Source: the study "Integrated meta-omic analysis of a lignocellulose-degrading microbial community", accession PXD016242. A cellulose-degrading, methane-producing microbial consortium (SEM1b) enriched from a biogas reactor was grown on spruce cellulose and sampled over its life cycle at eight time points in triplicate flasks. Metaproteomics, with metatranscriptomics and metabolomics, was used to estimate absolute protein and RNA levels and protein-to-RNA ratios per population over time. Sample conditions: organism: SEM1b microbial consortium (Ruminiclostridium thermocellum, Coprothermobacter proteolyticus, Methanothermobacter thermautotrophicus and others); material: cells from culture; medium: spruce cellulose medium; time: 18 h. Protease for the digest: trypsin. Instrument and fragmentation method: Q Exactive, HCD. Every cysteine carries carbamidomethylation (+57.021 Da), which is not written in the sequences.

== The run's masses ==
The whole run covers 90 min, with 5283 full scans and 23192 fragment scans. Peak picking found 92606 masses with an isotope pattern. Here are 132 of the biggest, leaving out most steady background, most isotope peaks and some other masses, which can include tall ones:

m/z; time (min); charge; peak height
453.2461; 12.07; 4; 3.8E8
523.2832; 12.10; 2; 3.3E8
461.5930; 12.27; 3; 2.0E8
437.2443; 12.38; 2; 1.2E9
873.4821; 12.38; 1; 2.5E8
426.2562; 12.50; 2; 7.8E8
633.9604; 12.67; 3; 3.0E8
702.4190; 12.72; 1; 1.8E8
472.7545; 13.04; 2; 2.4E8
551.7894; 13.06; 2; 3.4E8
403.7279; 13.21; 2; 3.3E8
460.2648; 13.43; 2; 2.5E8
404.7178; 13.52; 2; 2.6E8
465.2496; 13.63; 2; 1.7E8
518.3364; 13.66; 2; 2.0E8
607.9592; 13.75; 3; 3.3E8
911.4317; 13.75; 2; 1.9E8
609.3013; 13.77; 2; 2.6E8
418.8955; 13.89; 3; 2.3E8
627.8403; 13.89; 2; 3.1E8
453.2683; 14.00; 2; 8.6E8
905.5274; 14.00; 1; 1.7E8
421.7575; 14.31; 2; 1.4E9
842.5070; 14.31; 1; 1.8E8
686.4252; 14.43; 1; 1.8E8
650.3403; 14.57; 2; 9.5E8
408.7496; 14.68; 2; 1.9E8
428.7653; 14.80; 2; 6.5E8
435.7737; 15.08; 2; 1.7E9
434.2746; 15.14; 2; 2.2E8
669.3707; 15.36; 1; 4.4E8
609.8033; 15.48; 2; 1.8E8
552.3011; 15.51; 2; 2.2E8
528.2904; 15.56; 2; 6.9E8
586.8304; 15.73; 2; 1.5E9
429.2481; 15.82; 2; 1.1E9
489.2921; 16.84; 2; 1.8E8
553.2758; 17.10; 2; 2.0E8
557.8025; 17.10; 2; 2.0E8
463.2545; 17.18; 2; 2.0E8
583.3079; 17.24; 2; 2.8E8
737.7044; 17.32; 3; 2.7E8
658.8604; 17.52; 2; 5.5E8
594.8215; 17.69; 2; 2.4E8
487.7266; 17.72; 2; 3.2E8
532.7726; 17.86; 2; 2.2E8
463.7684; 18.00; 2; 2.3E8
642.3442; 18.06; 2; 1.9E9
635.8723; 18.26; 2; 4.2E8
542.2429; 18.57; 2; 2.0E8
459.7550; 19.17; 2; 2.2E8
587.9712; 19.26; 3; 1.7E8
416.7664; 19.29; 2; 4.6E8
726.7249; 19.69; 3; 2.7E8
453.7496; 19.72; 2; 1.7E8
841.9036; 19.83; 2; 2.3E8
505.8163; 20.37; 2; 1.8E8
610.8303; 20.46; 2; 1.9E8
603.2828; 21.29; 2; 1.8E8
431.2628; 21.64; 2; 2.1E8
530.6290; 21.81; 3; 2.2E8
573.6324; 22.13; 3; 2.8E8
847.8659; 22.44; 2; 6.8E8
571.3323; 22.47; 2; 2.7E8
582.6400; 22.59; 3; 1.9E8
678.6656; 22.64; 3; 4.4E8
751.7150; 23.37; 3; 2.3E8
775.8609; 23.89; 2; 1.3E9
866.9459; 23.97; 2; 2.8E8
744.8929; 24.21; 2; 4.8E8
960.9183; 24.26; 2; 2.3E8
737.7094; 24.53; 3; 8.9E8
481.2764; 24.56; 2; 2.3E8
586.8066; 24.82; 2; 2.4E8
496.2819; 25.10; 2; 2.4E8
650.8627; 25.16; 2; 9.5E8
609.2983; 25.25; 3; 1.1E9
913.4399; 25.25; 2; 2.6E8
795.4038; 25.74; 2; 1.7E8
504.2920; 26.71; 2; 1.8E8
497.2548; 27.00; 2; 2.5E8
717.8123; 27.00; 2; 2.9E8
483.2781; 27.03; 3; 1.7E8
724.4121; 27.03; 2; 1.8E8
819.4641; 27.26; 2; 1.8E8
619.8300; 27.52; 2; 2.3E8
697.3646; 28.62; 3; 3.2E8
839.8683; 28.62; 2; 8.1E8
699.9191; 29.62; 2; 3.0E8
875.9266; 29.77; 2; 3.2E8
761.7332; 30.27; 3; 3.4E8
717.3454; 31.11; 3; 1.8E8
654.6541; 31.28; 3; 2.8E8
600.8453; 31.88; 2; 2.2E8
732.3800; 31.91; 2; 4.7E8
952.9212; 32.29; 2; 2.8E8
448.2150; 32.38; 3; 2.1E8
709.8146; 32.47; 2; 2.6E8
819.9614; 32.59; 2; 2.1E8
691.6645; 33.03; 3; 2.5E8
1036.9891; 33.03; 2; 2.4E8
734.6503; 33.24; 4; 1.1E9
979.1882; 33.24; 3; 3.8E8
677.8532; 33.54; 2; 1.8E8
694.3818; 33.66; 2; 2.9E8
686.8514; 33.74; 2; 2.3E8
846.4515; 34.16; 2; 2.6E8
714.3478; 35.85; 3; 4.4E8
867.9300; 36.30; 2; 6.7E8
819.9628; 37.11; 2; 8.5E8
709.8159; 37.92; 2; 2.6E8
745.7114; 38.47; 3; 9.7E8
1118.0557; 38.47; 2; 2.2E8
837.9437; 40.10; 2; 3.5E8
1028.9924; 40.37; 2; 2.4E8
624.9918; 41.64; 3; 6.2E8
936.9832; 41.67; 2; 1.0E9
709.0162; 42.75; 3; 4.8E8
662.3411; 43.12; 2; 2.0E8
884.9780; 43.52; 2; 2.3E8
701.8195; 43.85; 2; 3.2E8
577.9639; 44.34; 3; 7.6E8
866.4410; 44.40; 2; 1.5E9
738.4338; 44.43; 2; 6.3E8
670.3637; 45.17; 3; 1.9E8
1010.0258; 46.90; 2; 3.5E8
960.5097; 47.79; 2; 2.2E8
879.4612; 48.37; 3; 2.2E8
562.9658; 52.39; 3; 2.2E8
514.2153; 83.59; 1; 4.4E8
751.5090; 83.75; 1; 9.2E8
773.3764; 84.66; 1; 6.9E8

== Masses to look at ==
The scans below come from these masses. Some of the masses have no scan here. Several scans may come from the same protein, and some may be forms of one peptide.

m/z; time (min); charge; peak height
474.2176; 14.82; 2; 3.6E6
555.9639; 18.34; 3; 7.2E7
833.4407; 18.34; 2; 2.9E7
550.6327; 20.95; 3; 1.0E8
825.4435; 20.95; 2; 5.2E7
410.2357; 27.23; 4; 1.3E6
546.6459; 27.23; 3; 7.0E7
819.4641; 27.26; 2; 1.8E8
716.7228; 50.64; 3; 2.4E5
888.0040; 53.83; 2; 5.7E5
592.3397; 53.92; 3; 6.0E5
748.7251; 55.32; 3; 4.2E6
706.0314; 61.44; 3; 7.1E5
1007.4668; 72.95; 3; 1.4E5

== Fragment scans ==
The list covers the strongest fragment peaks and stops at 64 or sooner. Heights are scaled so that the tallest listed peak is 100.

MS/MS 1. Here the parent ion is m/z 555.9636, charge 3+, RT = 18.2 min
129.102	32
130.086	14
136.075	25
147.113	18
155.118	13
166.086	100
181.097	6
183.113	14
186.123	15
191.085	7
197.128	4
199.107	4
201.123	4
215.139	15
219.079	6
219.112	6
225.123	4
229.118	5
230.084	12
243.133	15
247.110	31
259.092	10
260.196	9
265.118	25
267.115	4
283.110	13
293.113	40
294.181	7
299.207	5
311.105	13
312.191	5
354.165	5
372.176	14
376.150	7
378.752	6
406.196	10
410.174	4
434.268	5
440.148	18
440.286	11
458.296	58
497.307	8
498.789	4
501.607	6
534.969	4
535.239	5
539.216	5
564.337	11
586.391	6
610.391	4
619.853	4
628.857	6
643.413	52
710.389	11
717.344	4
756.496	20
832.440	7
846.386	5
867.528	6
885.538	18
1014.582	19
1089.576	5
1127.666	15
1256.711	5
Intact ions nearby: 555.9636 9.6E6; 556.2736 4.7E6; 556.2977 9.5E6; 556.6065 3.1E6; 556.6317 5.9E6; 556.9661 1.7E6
Putative peptide: VM[Oxidation]YELEEIGKPTLK
Conf.: firm, 99%
Ions assigned:
* 147.113 = y1
* 260.196 = y2
* 458.296 = y4
* 586.391 = y5
* 643.413 = y6
* 756.496 = y7
* 378.752 = y7++
* 885.538 = y8
* 1014.582 = y9
* 1127.666 = y10
* 564.337 = y10++
* 1256.711 = y11
* 628.857 = y11++
* 710.389 = y12++
* 247.110 = b2
* 410.174 = b3
* 539.216 = b4
* 129.102 = y1-H2O
* 130.086 = y1-NH3
* 440.286 = y4-H2O
* 867.528 = y8-H2O
* 434.268 = y8-H2O++
* 498.789 = y9-H2O++
* 619.853 = y11-H2O++
* 183.113 = b2-CH4SO
* 717.344 = b6-CH4SO
* 846.386 = b7-CH4SO
* 181.097 = int(PT-H2O)
* 186.123 = int(GK)
* 197.128 = int(TL-H2O)
* 199.107 = int(PT)
* 215.139 = int(TL)
* 225.123 = int(EL-H2O)
* 243.133 = int(EL)
* 259.092 = int(EE)
* 265.118 = int(YE-CO)
* 283.110 = int(M[Oxidation]Y-CO)
* 293.113 = int(YE)
* 294.181 = int(PTL-H2O)
* 299.207 = int(IGK)
* 311.105 = int(M[Oxidation]Y)
* 312.191 = int(PTL)
* 354.165 = int(ELE-H2O)
* 372.176 = int(ELE)
* 406.196 = int(YEL)
* 440.148 = int(M[Oxidation]YE)
* 535.239 = int(YELE)
* 136.075 = imm(Y)

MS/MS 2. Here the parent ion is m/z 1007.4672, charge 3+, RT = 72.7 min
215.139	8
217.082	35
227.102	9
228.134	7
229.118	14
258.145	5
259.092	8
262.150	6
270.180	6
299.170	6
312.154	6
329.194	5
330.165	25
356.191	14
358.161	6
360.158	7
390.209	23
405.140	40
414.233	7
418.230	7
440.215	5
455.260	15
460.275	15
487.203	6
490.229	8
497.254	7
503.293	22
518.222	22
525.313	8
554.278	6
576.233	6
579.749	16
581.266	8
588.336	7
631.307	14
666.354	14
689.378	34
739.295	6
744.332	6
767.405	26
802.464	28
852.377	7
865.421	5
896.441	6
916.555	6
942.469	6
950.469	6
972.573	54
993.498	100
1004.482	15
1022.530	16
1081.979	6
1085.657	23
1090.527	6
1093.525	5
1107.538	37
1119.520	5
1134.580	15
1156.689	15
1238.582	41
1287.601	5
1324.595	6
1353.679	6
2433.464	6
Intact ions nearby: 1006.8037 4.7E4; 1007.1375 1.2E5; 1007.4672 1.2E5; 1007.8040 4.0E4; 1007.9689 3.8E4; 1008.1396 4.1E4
Putative peptide: SEIMDYLTVEDLEEIMNPETYIGSAR isolated at M+2
Conf.: firm, 99%
Ions assigned:
* 390.209 = y4
* 503.293 = y5
* 666.354 = y6
* 767.405 = y7
* 896.441 = y8
* 993.498 = y9
* 497.254 = y9++
* 1107.538 = y10
* 554.278 = y10++
* 1238.582 = y11
* 217.082 = b2
* 330.165 = b3
* 576.233 = b5
* 739.295 = b6
* 852.377 = b7
* 440.215 = y8-NH3++
* 312.154 = b3-H2O
* 215.139 = int(LT)
* 227.102 = int(PE)
* 229.118 = int(VE)
* 258.145 = int(IGS)
* 259.092 = int(EE)
* 358.161 = int(EDL)
* 360.158 = int(IMD)
* 487.203 = int(EDLE)

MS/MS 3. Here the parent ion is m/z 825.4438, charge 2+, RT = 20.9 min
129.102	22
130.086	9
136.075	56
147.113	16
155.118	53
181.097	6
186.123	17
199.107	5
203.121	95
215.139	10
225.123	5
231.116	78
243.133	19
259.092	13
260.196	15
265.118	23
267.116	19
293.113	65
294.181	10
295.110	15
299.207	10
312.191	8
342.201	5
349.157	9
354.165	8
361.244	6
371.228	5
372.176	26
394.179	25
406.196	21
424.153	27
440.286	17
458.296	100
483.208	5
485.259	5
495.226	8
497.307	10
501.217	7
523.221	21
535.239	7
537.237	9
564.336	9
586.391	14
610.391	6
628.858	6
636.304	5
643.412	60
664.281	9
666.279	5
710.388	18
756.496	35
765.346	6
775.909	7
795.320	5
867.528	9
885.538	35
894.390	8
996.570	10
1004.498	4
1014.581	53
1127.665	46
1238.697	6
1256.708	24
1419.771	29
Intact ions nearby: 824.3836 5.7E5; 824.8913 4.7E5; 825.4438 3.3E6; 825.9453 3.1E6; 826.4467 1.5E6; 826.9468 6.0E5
Compared with scan 1, this peptide measures about 16.00 Da lighter. Recurring here: scan 1's y7, y8, y9, y10, y10++, y11, y11++ and y12++. Shifted by that mass: scan 1's b2 to 231.116, b3 to 394.179, b4 to 523.221.
Putative peptide: VMYELEEIGKPTLK
Conf.: firm, 99%
Ions assigned:
* 147.113 = y1
* 260.196 = y2
* 361.244 = y3
* 458.296 = y4
* 586.391 = y5
* 643.412 = y6
* 756.496 = y7
* 885.538 = y8
* 1014.581 = y9
* 1127.665 = y10
* 564.336 = y10++
* 1256.708 = y11
* 628.858 = y11++
* 1419.771 = y12
* 710.388 = y12++
* 775.909 = y13++
* 231.116 = b2
* 394.179 = b3
* 523.221 = b4
* 636.304 = b5
* 765.346 = b6
* 894.390 = b7
* 129.102 = y1-H2O
* 130.086 = y1-NH3
* 440.286 = y4-H2O
* 867.528 = y8-H2O
* 996.570 = y9-H2O
* 1238.697 = y11-H2O
* 203.121 = a2
* 495.226 = a4
* 181.097 = int(PT-H2O)
* 186.123 = int(GK)
* 199.107 = int(PT)
* 215.139 = int(TL)
* 225.123 = int(EL-H2O)
* 243.133 = int(EL)
* 259.092 = int(EE)
* 265.118 = int(YE-CO)
* 267.116 = int(MY-CO)
* 293.113 = int(YE)
* 294.181 = int(PTL-H2O)
* 295.110 = int(MY)
* 299.207 = int(IGK)
* 312.191 = int(PTL)
* 354.165 = int(ELE-H2O)
* 372.176 = int(ELE)
* 406.196 = int(YEL)
* 424.153 = int(MYE)
* 485.259 = int(LEEI)
* 501.217 = int(ELEE)
* 535.239 = int(YELE)
* 537.237 = int(MYEL)
* 136.075 = imm(Y)

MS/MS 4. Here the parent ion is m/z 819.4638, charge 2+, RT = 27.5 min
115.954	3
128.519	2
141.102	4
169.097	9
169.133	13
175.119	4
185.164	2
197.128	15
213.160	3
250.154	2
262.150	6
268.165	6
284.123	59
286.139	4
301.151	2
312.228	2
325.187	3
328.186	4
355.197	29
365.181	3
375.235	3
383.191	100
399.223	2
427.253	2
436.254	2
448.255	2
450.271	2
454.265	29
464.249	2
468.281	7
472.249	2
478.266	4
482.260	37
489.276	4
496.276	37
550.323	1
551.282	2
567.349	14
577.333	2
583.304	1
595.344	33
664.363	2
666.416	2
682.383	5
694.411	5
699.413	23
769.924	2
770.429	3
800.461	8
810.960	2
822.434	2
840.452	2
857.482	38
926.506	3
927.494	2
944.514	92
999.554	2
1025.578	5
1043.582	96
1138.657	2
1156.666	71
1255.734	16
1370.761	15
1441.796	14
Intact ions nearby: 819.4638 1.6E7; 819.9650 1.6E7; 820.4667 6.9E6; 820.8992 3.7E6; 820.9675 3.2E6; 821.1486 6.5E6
Putative peptide: VPADVIVSGTPINISR
Conf.: firm, 99%
Ions assigned:
* 175.119 = y1
* 262.150 = y2
* 375.235 = y3
* 489.276 = y4
* 699.413 = y6
* 800.461 = y7
* 857.482 = y8
* 944.514 = y9
* 1043.582 = y10
* 1156.666 = y11
* 1255.734 = y12
* 1370.761 = y13
* 1441.796 = y14
* 769.924 = y15++
* 197.128 = b2
* 268.165 = b3
* 383.191 = b4
* 482.260 = b5
* 595.344 = b6
* 694.411 = b7
* 472.249 = y4-NH3
* 682.383 = y6-NH3
* 840.452 = y8-NH3
* 926.506 = y9-H2O
* 927.494 = y9-NH3
* 1025.578 = y10-H2O
* 1138.657 = y11-H2O
* 250.154 = b3-H2O
* 365.181 = b4-H2O
* 464.249 = b5-H2O
* 577.333 = b6-H2O
* 169.133 = a2
* 355.197 = a4
* 454.265 = a5
* 567.349 = a6
* 666.416 = a7
* 141.102 = int(PA-CO)
* 169.097 = int(PA)
* 185.164 = int(VI-CO)
* 213.160 = int(VI)
* 284.123 = int(PAD)
* 286.139 = int(ADV)
* 312.228 = int(VIV)
* 325.187 = int(PIN)
* 328.186 = int(DVI)
* 399.223 = int(ADVI)
* 427.253 = int(DVIV)
* 496.276 = int(PADVI)
* 770.429 = y15++ M+1

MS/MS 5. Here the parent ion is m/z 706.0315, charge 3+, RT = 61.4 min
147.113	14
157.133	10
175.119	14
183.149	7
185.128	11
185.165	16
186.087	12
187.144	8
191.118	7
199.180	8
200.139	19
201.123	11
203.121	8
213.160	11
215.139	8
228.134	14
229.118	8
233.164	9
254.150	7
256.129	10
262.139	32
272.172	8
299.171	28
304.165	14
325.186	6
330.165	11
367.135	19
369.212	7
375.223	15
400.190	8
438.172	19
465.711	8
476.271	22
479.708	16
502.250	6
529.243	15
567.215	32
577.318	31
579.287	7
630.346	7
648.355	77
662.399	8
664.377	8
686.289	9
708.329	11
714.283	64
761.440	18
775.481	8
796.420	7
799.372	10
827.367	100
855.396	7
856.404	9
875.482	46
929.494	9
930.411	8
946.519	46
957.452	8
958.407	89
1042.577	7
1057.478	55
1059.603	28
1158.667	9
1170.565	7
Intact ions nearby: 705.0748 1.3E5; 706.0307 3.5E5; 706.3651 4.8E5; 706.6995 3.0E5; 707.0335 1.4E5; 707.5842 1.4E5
Putative peptide: DNHAEFIMVLANIATTLDK
Conf.: firm, 99%
Ions assigned:
* 147.113 = y1
* 262.139 = y2
* 375.223 = y3
* 476.271 = y4
* 577.318 = y5
* 648.355 = y6
* 761.440 = y7
* 875.482 = y8
* 946.519 = y9
* 1059.603 = y10
* 1158.667 = y11
* 367.135 = b3
* 438.172 = b4
* 567.215 = b5
* 714.283 = b6
* 827.367 = b7
* 958.407 = b8
* 479.708 = b8++
* 1057.478 = b9
* 529.243 = b9++
* 1170.565 = b10
* 630.346 = y6-H2O
* 929.494 = y9-NH3
* 1042.577 = y10-NH3
* 686.289 = a6
* 799.372 = a7
* 930.411 = a8
* 157.133 = int(LA-CO)
* 185.128 = int(LA)
* 185.165 = int(VL-CO)
* 186.087 = int(AN)
* 187.144 = int(TL-CO)
* 200.139 = int(NI-CO)
* 201.123 = int(LD-CO)
* 213.160 = int(VL)
* 215.139 = int(TL)
* 228.134 = int(NI)
* 229.118 = int(LD)
* 299.171 = int(LAN)
* 330.165 = int(TLD)

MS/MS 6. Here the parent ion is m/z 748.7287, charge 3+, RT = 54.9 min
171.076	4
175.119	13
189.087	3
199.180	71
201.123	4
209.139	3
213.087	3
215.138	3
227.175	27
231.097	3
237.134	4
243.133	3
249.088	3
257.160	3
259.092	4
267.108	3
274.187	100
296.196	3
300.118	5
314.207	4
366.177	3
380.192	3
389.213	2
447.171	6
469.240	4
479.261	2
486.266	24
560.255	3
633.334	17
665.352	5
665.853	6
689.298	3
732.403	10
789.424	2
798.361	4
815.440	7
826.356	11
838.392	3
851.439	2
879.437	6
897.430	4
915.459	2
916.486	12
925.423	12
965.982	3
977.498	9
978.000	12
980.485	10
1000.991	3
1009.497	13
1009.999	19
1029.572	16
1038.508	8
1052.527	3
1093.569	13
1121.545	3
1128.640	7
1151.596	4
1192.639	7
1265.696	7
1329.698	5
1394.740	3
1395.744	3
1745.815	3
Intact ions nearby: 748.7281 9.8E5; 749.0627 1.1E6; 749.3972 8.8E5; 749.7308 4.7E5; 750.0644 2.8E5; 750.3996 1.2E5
Putative peptide: no reliable match

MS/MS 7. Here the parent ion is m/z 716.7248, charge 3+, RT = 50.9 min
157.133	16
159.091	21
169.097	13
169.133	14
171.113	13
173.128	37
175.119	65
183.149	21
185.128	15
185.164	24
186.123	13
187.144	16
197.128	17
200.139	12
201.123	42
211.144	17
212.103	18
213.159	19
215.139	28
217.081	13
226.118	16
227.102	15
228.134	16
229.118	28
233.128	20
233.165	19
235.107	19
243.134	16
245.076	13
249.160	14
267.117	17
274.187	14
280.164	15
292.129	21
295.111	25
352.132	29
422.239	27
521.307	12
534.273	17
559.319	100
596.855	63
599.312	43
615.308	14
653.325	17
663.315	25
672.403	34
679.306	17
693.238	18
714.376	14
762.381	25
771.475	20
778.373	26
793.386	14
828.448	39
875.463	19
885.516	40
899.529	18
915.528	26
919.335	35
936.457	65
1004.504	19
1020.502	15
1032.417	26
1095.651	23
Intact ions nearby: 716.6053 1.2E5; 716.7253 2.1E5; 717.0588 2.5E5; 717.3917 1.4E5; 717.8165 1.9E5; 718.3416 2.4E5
Putative peptide: SLYQMGIYPPINVLPSLSR
Conf.: firm, 99%
Ions assigned:
* 175.119 = y1
* 559.319 = y5
* 280.164 = y5++
* 672.403 = y6
* 771.475 = y7
* 885.516 = y8
* 1095.651 = y10
* 596.855 = y11++
* 201.123 = b2
* 793.386 = b7
* 173.128 = a2
* 422.239 = int(PPIN)
* 521.307 = int(PPINV)

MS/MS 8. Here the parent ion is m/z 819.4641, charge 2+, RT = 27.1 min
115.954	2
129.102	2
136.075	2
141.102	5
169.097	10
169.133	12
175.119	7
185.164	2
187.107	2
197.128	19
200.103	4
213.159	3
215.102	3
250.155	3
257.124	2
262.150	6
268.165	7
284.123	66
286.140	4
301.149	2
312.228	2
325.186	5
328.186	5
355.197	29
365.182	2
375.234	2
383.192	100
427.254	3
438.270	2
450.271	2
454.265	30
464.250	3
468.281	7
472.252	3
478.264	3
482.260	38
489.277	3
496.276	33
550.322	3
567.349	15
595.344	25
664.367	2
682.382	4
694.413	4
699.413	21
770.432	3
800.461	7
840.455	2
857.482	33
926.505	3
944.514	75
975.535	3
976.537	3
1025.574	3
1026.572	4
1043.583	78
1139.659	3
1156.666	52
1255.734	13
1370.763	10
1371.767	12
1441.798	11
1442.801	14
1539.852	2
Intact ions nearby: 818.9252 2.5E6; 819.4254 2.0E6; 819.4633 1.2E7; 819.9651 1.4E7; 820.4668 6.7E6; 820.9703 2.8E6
Same precursor as scan 4 and at about the same time. Shared peaks include that scan's y7, y8, y9, y10, y11, y12, y13 and y14.
Putative peptide: VPADVIVSGTPINISR
Conf.: firm, 99%
Ions assigned:
* 175.119 = y1
* 262.150 = y2
* 375.234 = y3
* 489.277 = y4
* 699.413 = y6
* 800.461 = y7
* 857.482 = y8
* 944.514 = y9
* 1043.583 = y10
* 1156.666 = y11
* 1255.734 = y12
* 1370.763 = y13
* 1441.798 = y14
* 197.128 = b2
* 268.165 = b3
* 383.192 = b4
* 482.260 = b5
* 595.344 = b6
* 694.413 = b7
* 472.252 = y4-NH3
* 682.382 = y6-NH3
* 840.455 = y8-NH3
* 926.505 = y9-H2O
* 1025.574 = y10-H2O
* 250.155 = b3-H2O
* 365.182 = b4-H2O
* 464.250 = b5-H2O
* 169.133 = a2
* 355.197 = a4
* 454.265 = a5
* 567.349 = a6
* 141.102 = int(PA-CO)
* 169.097 = int(PA)
* 185.164 = int(VI-CO)
* 187.107 = int(VS)
* 213.159 = int(VI)
* 215.102 = int(DV)
* 284.123 = int(PAD)
* 286.140 = int(ADV)
* 312.228 = int(VIV)
* 325.186 = int(PIN)
* 328.186 = int(DVI)
* 427.254 = int(DVIV)
* 438.270 = int(PINI)
* 496.276 = int(PADVI)
* 1026.572 = y10-H2O M+1
* 1371.767 = y13 M+1
* 1442.801 = y14 M+1

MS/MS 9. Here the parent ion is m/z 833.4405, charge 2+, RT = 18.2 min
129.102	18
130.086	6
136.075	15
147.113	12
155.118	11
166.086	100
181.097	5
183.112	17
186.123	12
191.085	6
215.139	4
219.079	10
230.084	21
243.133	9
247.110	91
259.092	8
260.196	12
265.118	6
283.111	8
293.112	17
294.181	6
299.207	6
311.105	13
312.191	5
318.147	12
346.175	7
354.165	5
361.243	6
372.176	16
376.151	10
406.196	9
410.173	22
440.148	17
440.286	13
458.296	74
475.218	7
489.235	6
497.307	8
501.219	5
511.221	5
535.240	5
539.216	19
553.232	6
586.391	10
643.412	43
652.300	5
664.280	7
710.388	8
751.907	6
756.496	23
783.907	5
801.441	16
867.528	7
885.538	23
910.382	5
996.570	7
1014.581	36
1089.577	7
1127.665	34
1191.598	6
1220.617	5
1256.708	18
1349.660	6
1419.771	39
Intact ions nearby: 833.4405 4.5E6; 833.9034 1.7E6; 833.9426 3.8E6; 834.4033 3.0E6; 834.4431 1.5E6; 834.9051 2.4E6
Same neutral mass as scan 1, at another charge and at about the same time. Shared peaks include that scan's y5, y6, y7, y8, y9, y10, y11 and y12++.
Putative peptide: VM[Oxidation]YELEEIGKPTLK
Conf.: firm, 99%
Ions assigned:
* 147.113 = y1
* 260.196 = y2
* 361.243 = y3
* 458.296 = y4
* 586.391 = y5
* 643.412 = y6
* 756.496 = y7
* 885.538 = y8
* 1014.581 = y9
* 1127.665 = y10
* 1256.708 = y11
* 1419.771 = y12
* 710.388 = y12++
* 783.907 = y13++
* 247.110 = b2
* 410.173 = b3
* 539.216 = b4
* 652.300 = b5
* 910.382 = b7
* 129.102 = y1-H2O
* 130.086 = y1-NH3
* 440.286 = y4-H2O
* 867.528 = y8-H2O
* 996.570 = y9-H2O
* 751.907 = y13-CH4SO++
* 183.112 = b2-CH4SO
* 346.175 = b3-CH4SO
* 475.218 = b4-CH4SO
* 511.221 = a4
* 801.441 = precursor-CH4SO++
* 186.123 = int(GK)
* 215.139 = int(TL)
* 243.133 = int(EL)
* 259.092 = int(EE)
* 265.118 = int(YE-CO)
* 283.111 = int(M[Oxidation]Y-CO)
* 293.112 = int(YE)
* 294.181 = int(PTL-H2O)
* 299.207 = int(IGK)
* 311.105 = int(M[Oxidation]Y)
* 312.191 = int(PTL)
* 354.165 = int(ELE-H2O)
* 372.176 = int(ELE)
* 406.196 = int(YEL)
* 440.148 = int(M[Oxidation]YE)
* 501.219 = int(ELEE)
* 535.240 = int(YELE)
* 553.232 = int(M[Oxidation]YEL)
* 136.075 = imm(Y)
Probable second peptide in the scan: M[Oxidation]AVEMSGLDLDKVDK, charge 2, m/z 833.90; its peaks: b2 219.079, b3 318.147, y10 1089.577, y11 1220.617, y12 1349.660

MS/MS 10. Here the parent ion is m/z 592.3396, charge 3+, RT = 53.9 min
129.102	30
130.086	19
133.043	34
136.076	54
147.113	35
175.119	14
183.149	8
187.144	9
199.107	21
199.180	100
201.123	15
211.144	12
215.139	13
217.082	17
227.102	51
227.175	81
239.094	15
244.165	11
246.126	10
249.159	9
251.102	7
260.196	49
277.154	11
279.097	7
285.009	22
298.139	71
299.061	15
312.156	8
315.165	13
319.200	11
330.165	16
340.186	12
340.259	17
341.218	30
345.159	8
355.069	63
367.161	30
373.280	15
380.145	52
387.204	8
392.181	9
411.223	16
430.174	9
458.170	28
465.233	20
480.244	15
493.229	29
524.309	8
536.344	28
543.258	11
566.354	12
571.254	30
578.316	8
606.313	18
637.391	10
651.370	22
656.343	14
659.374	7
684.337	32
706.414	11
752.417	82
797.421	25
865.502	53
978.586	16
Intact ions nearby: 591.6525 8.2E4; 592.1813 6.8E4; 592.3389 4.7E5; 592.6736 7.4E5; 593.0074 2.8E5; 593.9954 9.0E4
Putative peptide: IILPEACILTDYILK
Conf.: firm, 99%
Ions assigned:
* 147.113 = y1
* 260.196 = y2
* 373.280 = y3
* 187.144 = y3++
* 536.344 = y4
* 651.370 = y5
* 752.417 = y6
* 865.502 = y7
* 978.586 = y8
* 227.175 = b2
* 340.259 = b3
* 566.354 = b5
* 637.391 = b6
* 797.421 = b7
* 129.102 = y1-H2O
* 130.086 = y1-NH3
* 199.180 = a2
* 183.149 = int(LP-CO)
* 199.107 = int(PE-CO)
* 211.144 = int(LP)
* 215.139 = int(LT)
* 217.082 = int(TD)
* 227.102 = int(PE)
* 249.159 = int(YI-CO)
* 251.102 = int(DY-CO)
* 277.154 = int(YI)
* 279.097 = int(DY)
* 298.139 = int(PEA)
* 312.156 = int(LTD-H2O)
* 330.165 = int(LTD)
* 340.186 = int(LPE)
* 345.159 = int(ACI)
* 380.145 = int(TDY)
* 387.204 = int(CIL)
* 392.181 = int(DYI)
* 411.223 = int(LPEA)
* 458.170 = int(PEAC)
* 493.229 = int(LTDY)
* 571.254 = int(PEACI)
* 684.337 = int(PEACIL)
* 133.043 = imm(C(cam))
* 136.076 = imm(Y)

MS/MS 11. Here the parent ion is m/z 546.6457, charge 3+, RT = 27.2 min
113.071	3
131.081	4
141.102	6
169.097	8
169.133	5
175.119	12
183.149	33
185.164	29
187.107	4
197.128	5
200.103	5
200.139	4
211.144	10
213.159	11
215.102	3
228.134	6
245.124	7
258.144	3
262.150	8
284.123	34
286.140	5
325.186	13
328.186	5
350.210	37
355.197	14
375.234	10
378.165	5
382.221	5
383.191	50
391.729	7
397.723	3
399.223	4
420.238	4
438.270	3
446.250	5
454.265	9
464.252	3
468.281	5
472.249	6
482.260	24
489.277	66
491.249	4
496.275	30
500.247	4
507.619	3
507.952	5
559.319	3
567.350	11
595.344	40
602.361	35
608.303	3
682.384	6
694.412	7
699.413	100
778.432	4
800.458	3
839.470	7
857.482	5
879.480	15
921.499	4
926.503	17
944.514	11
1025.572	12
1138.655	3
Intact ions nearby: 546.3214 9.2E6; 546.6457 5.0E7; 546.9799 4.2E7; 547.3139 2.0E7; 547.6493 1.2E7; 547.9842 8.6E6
Same neutral mass as scan 8, in a different charge state and at about the same time. Shared peaks include that scan's y1, y2, y3, y4, y6, y7, y8 and y9.
Putative peptide: VPADVIVSGTPINISR
Conf.: firm, 99%
Ions assigned:
* 175.119 = y1
* 262.150 = y2
* 375.234 = y3
* 489.277 = y4
* 602.361 = y5
* 699.413 = y6
* 350.210 = y6++
* 800.458 = y7
* 857.482 = y8
* 944.514 = y9
* 197.128 = b2
* 383.191 = b4
* 482.260 = b5
* 595.344 = b6
* 694.412 = b7
* 245.124 = y2-NH3
* 472.249 = y4-NH3
* 682.384 = y6-NH3
* 391.729 = y7-H2O++
* 839.470 = y8-H2O
* 420.238 = y8-H2O++
* 926.503 = y9-H2O
* 1025.572 = y10-H2O
* 1138.655 = y11-H2O
* 464.252 = b5-H2O
* 921.499 = b10-H2O
* 169.133 = a2
* 355.197 = a4
* 454.265 = a5
* 567.350 = a6
* 141.102 = int(PA-CO)
* 169.097 = int(PA)
* 183.149 = int(PI-CO)
* 185.164 = int(VI-CO)
* 187.107 = int(VS)
* 200.139 = int(IN-CO)
* 211.144 = int(PI)
* 213.159 = int(VI)
* 215.102 = int(DV)
* 228.134 = int(IN)
* 284.123 = int(PAD)
* 286.140 = int(ADV)
* 325.186 = int(PIN)
* 328.186 = int(DVI)
* 399.223 = int(ADVI)
* 438.270 = int(PINI)
* 496.275 = int(PADVI)

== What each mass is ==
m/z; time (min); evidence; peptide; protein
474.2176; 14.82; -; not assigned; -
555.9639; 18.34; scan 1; VM[Oxidation]YELEEIGKPTLK; CobW/HypB/UreG nucleotide-binding domain-containing protein (B5Y9F3)
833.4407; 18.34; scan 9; VM[Oxidation]YELEEIGKPTLK; CobW/HypB/UreG nucleotide-binding domain-containing protein (B5Y9F3)
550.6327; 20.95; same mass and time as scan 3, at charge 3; VMYELEEIGKPTLK; CobW/HypB/UreG nucleotide-binding domain-containing protein (B5Y9F3)
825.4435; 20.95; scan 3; VMYELEEIGKPTLK; CobW/HypB/UreG nucleotide-binding domain-containing protein (B5Y9F3)
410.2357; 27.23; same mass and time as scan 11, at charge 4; VPADVIVSGTPINISR; CobW/HypB/UreG nucleotide-binding domain-containing protein (B5Y9F3)
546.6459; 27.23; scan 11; VPADVIVSGTPINISR; CobW/HypB/UreG nucleotide-binding domain-containing protein (B5Y9F3)
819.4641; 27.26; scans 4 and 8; VPADVIVSGTPINISR; CobW/HypB/UreG nucleotide-binding domain-containing protein (B5Y9F3)
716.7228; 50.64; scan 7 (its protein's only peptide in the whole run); SLYQMGIYPPINVLPSLSR; atpB (rests on one peptide)
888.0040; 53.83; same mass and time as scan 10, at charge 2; IILPEACILTDYILK; purB
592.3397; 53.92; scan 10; IILPEACILTDYILK; purB
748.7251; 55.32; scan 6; not assigned; -
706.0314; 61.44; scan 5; DNHAEFIMVLANIATTLDK; purB
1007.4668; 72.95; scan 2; SEIMDYLTVEDLEEIMNPETYIGSAR isolated at M+2; purB

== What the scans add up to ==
- Scans 1, 3, 4, 8, 9 and 11: 2 peptides of CobW/HypB/UreG nucleotide-binding domain-containing protein (COPRO5265_1089, B5Y9F3, Coprothermobacter proteolyticus). These scans cover residues 390-405 and 416-429 of its 438 residues.
- Scans 2, 5 and 10: 3 peptides of Adenylosuccinate lyase (purB, O27580, Methanothermobacter thermautotrophicus). These scans cover residues 229-247, 324-338 and 410-435 of its 449 residues.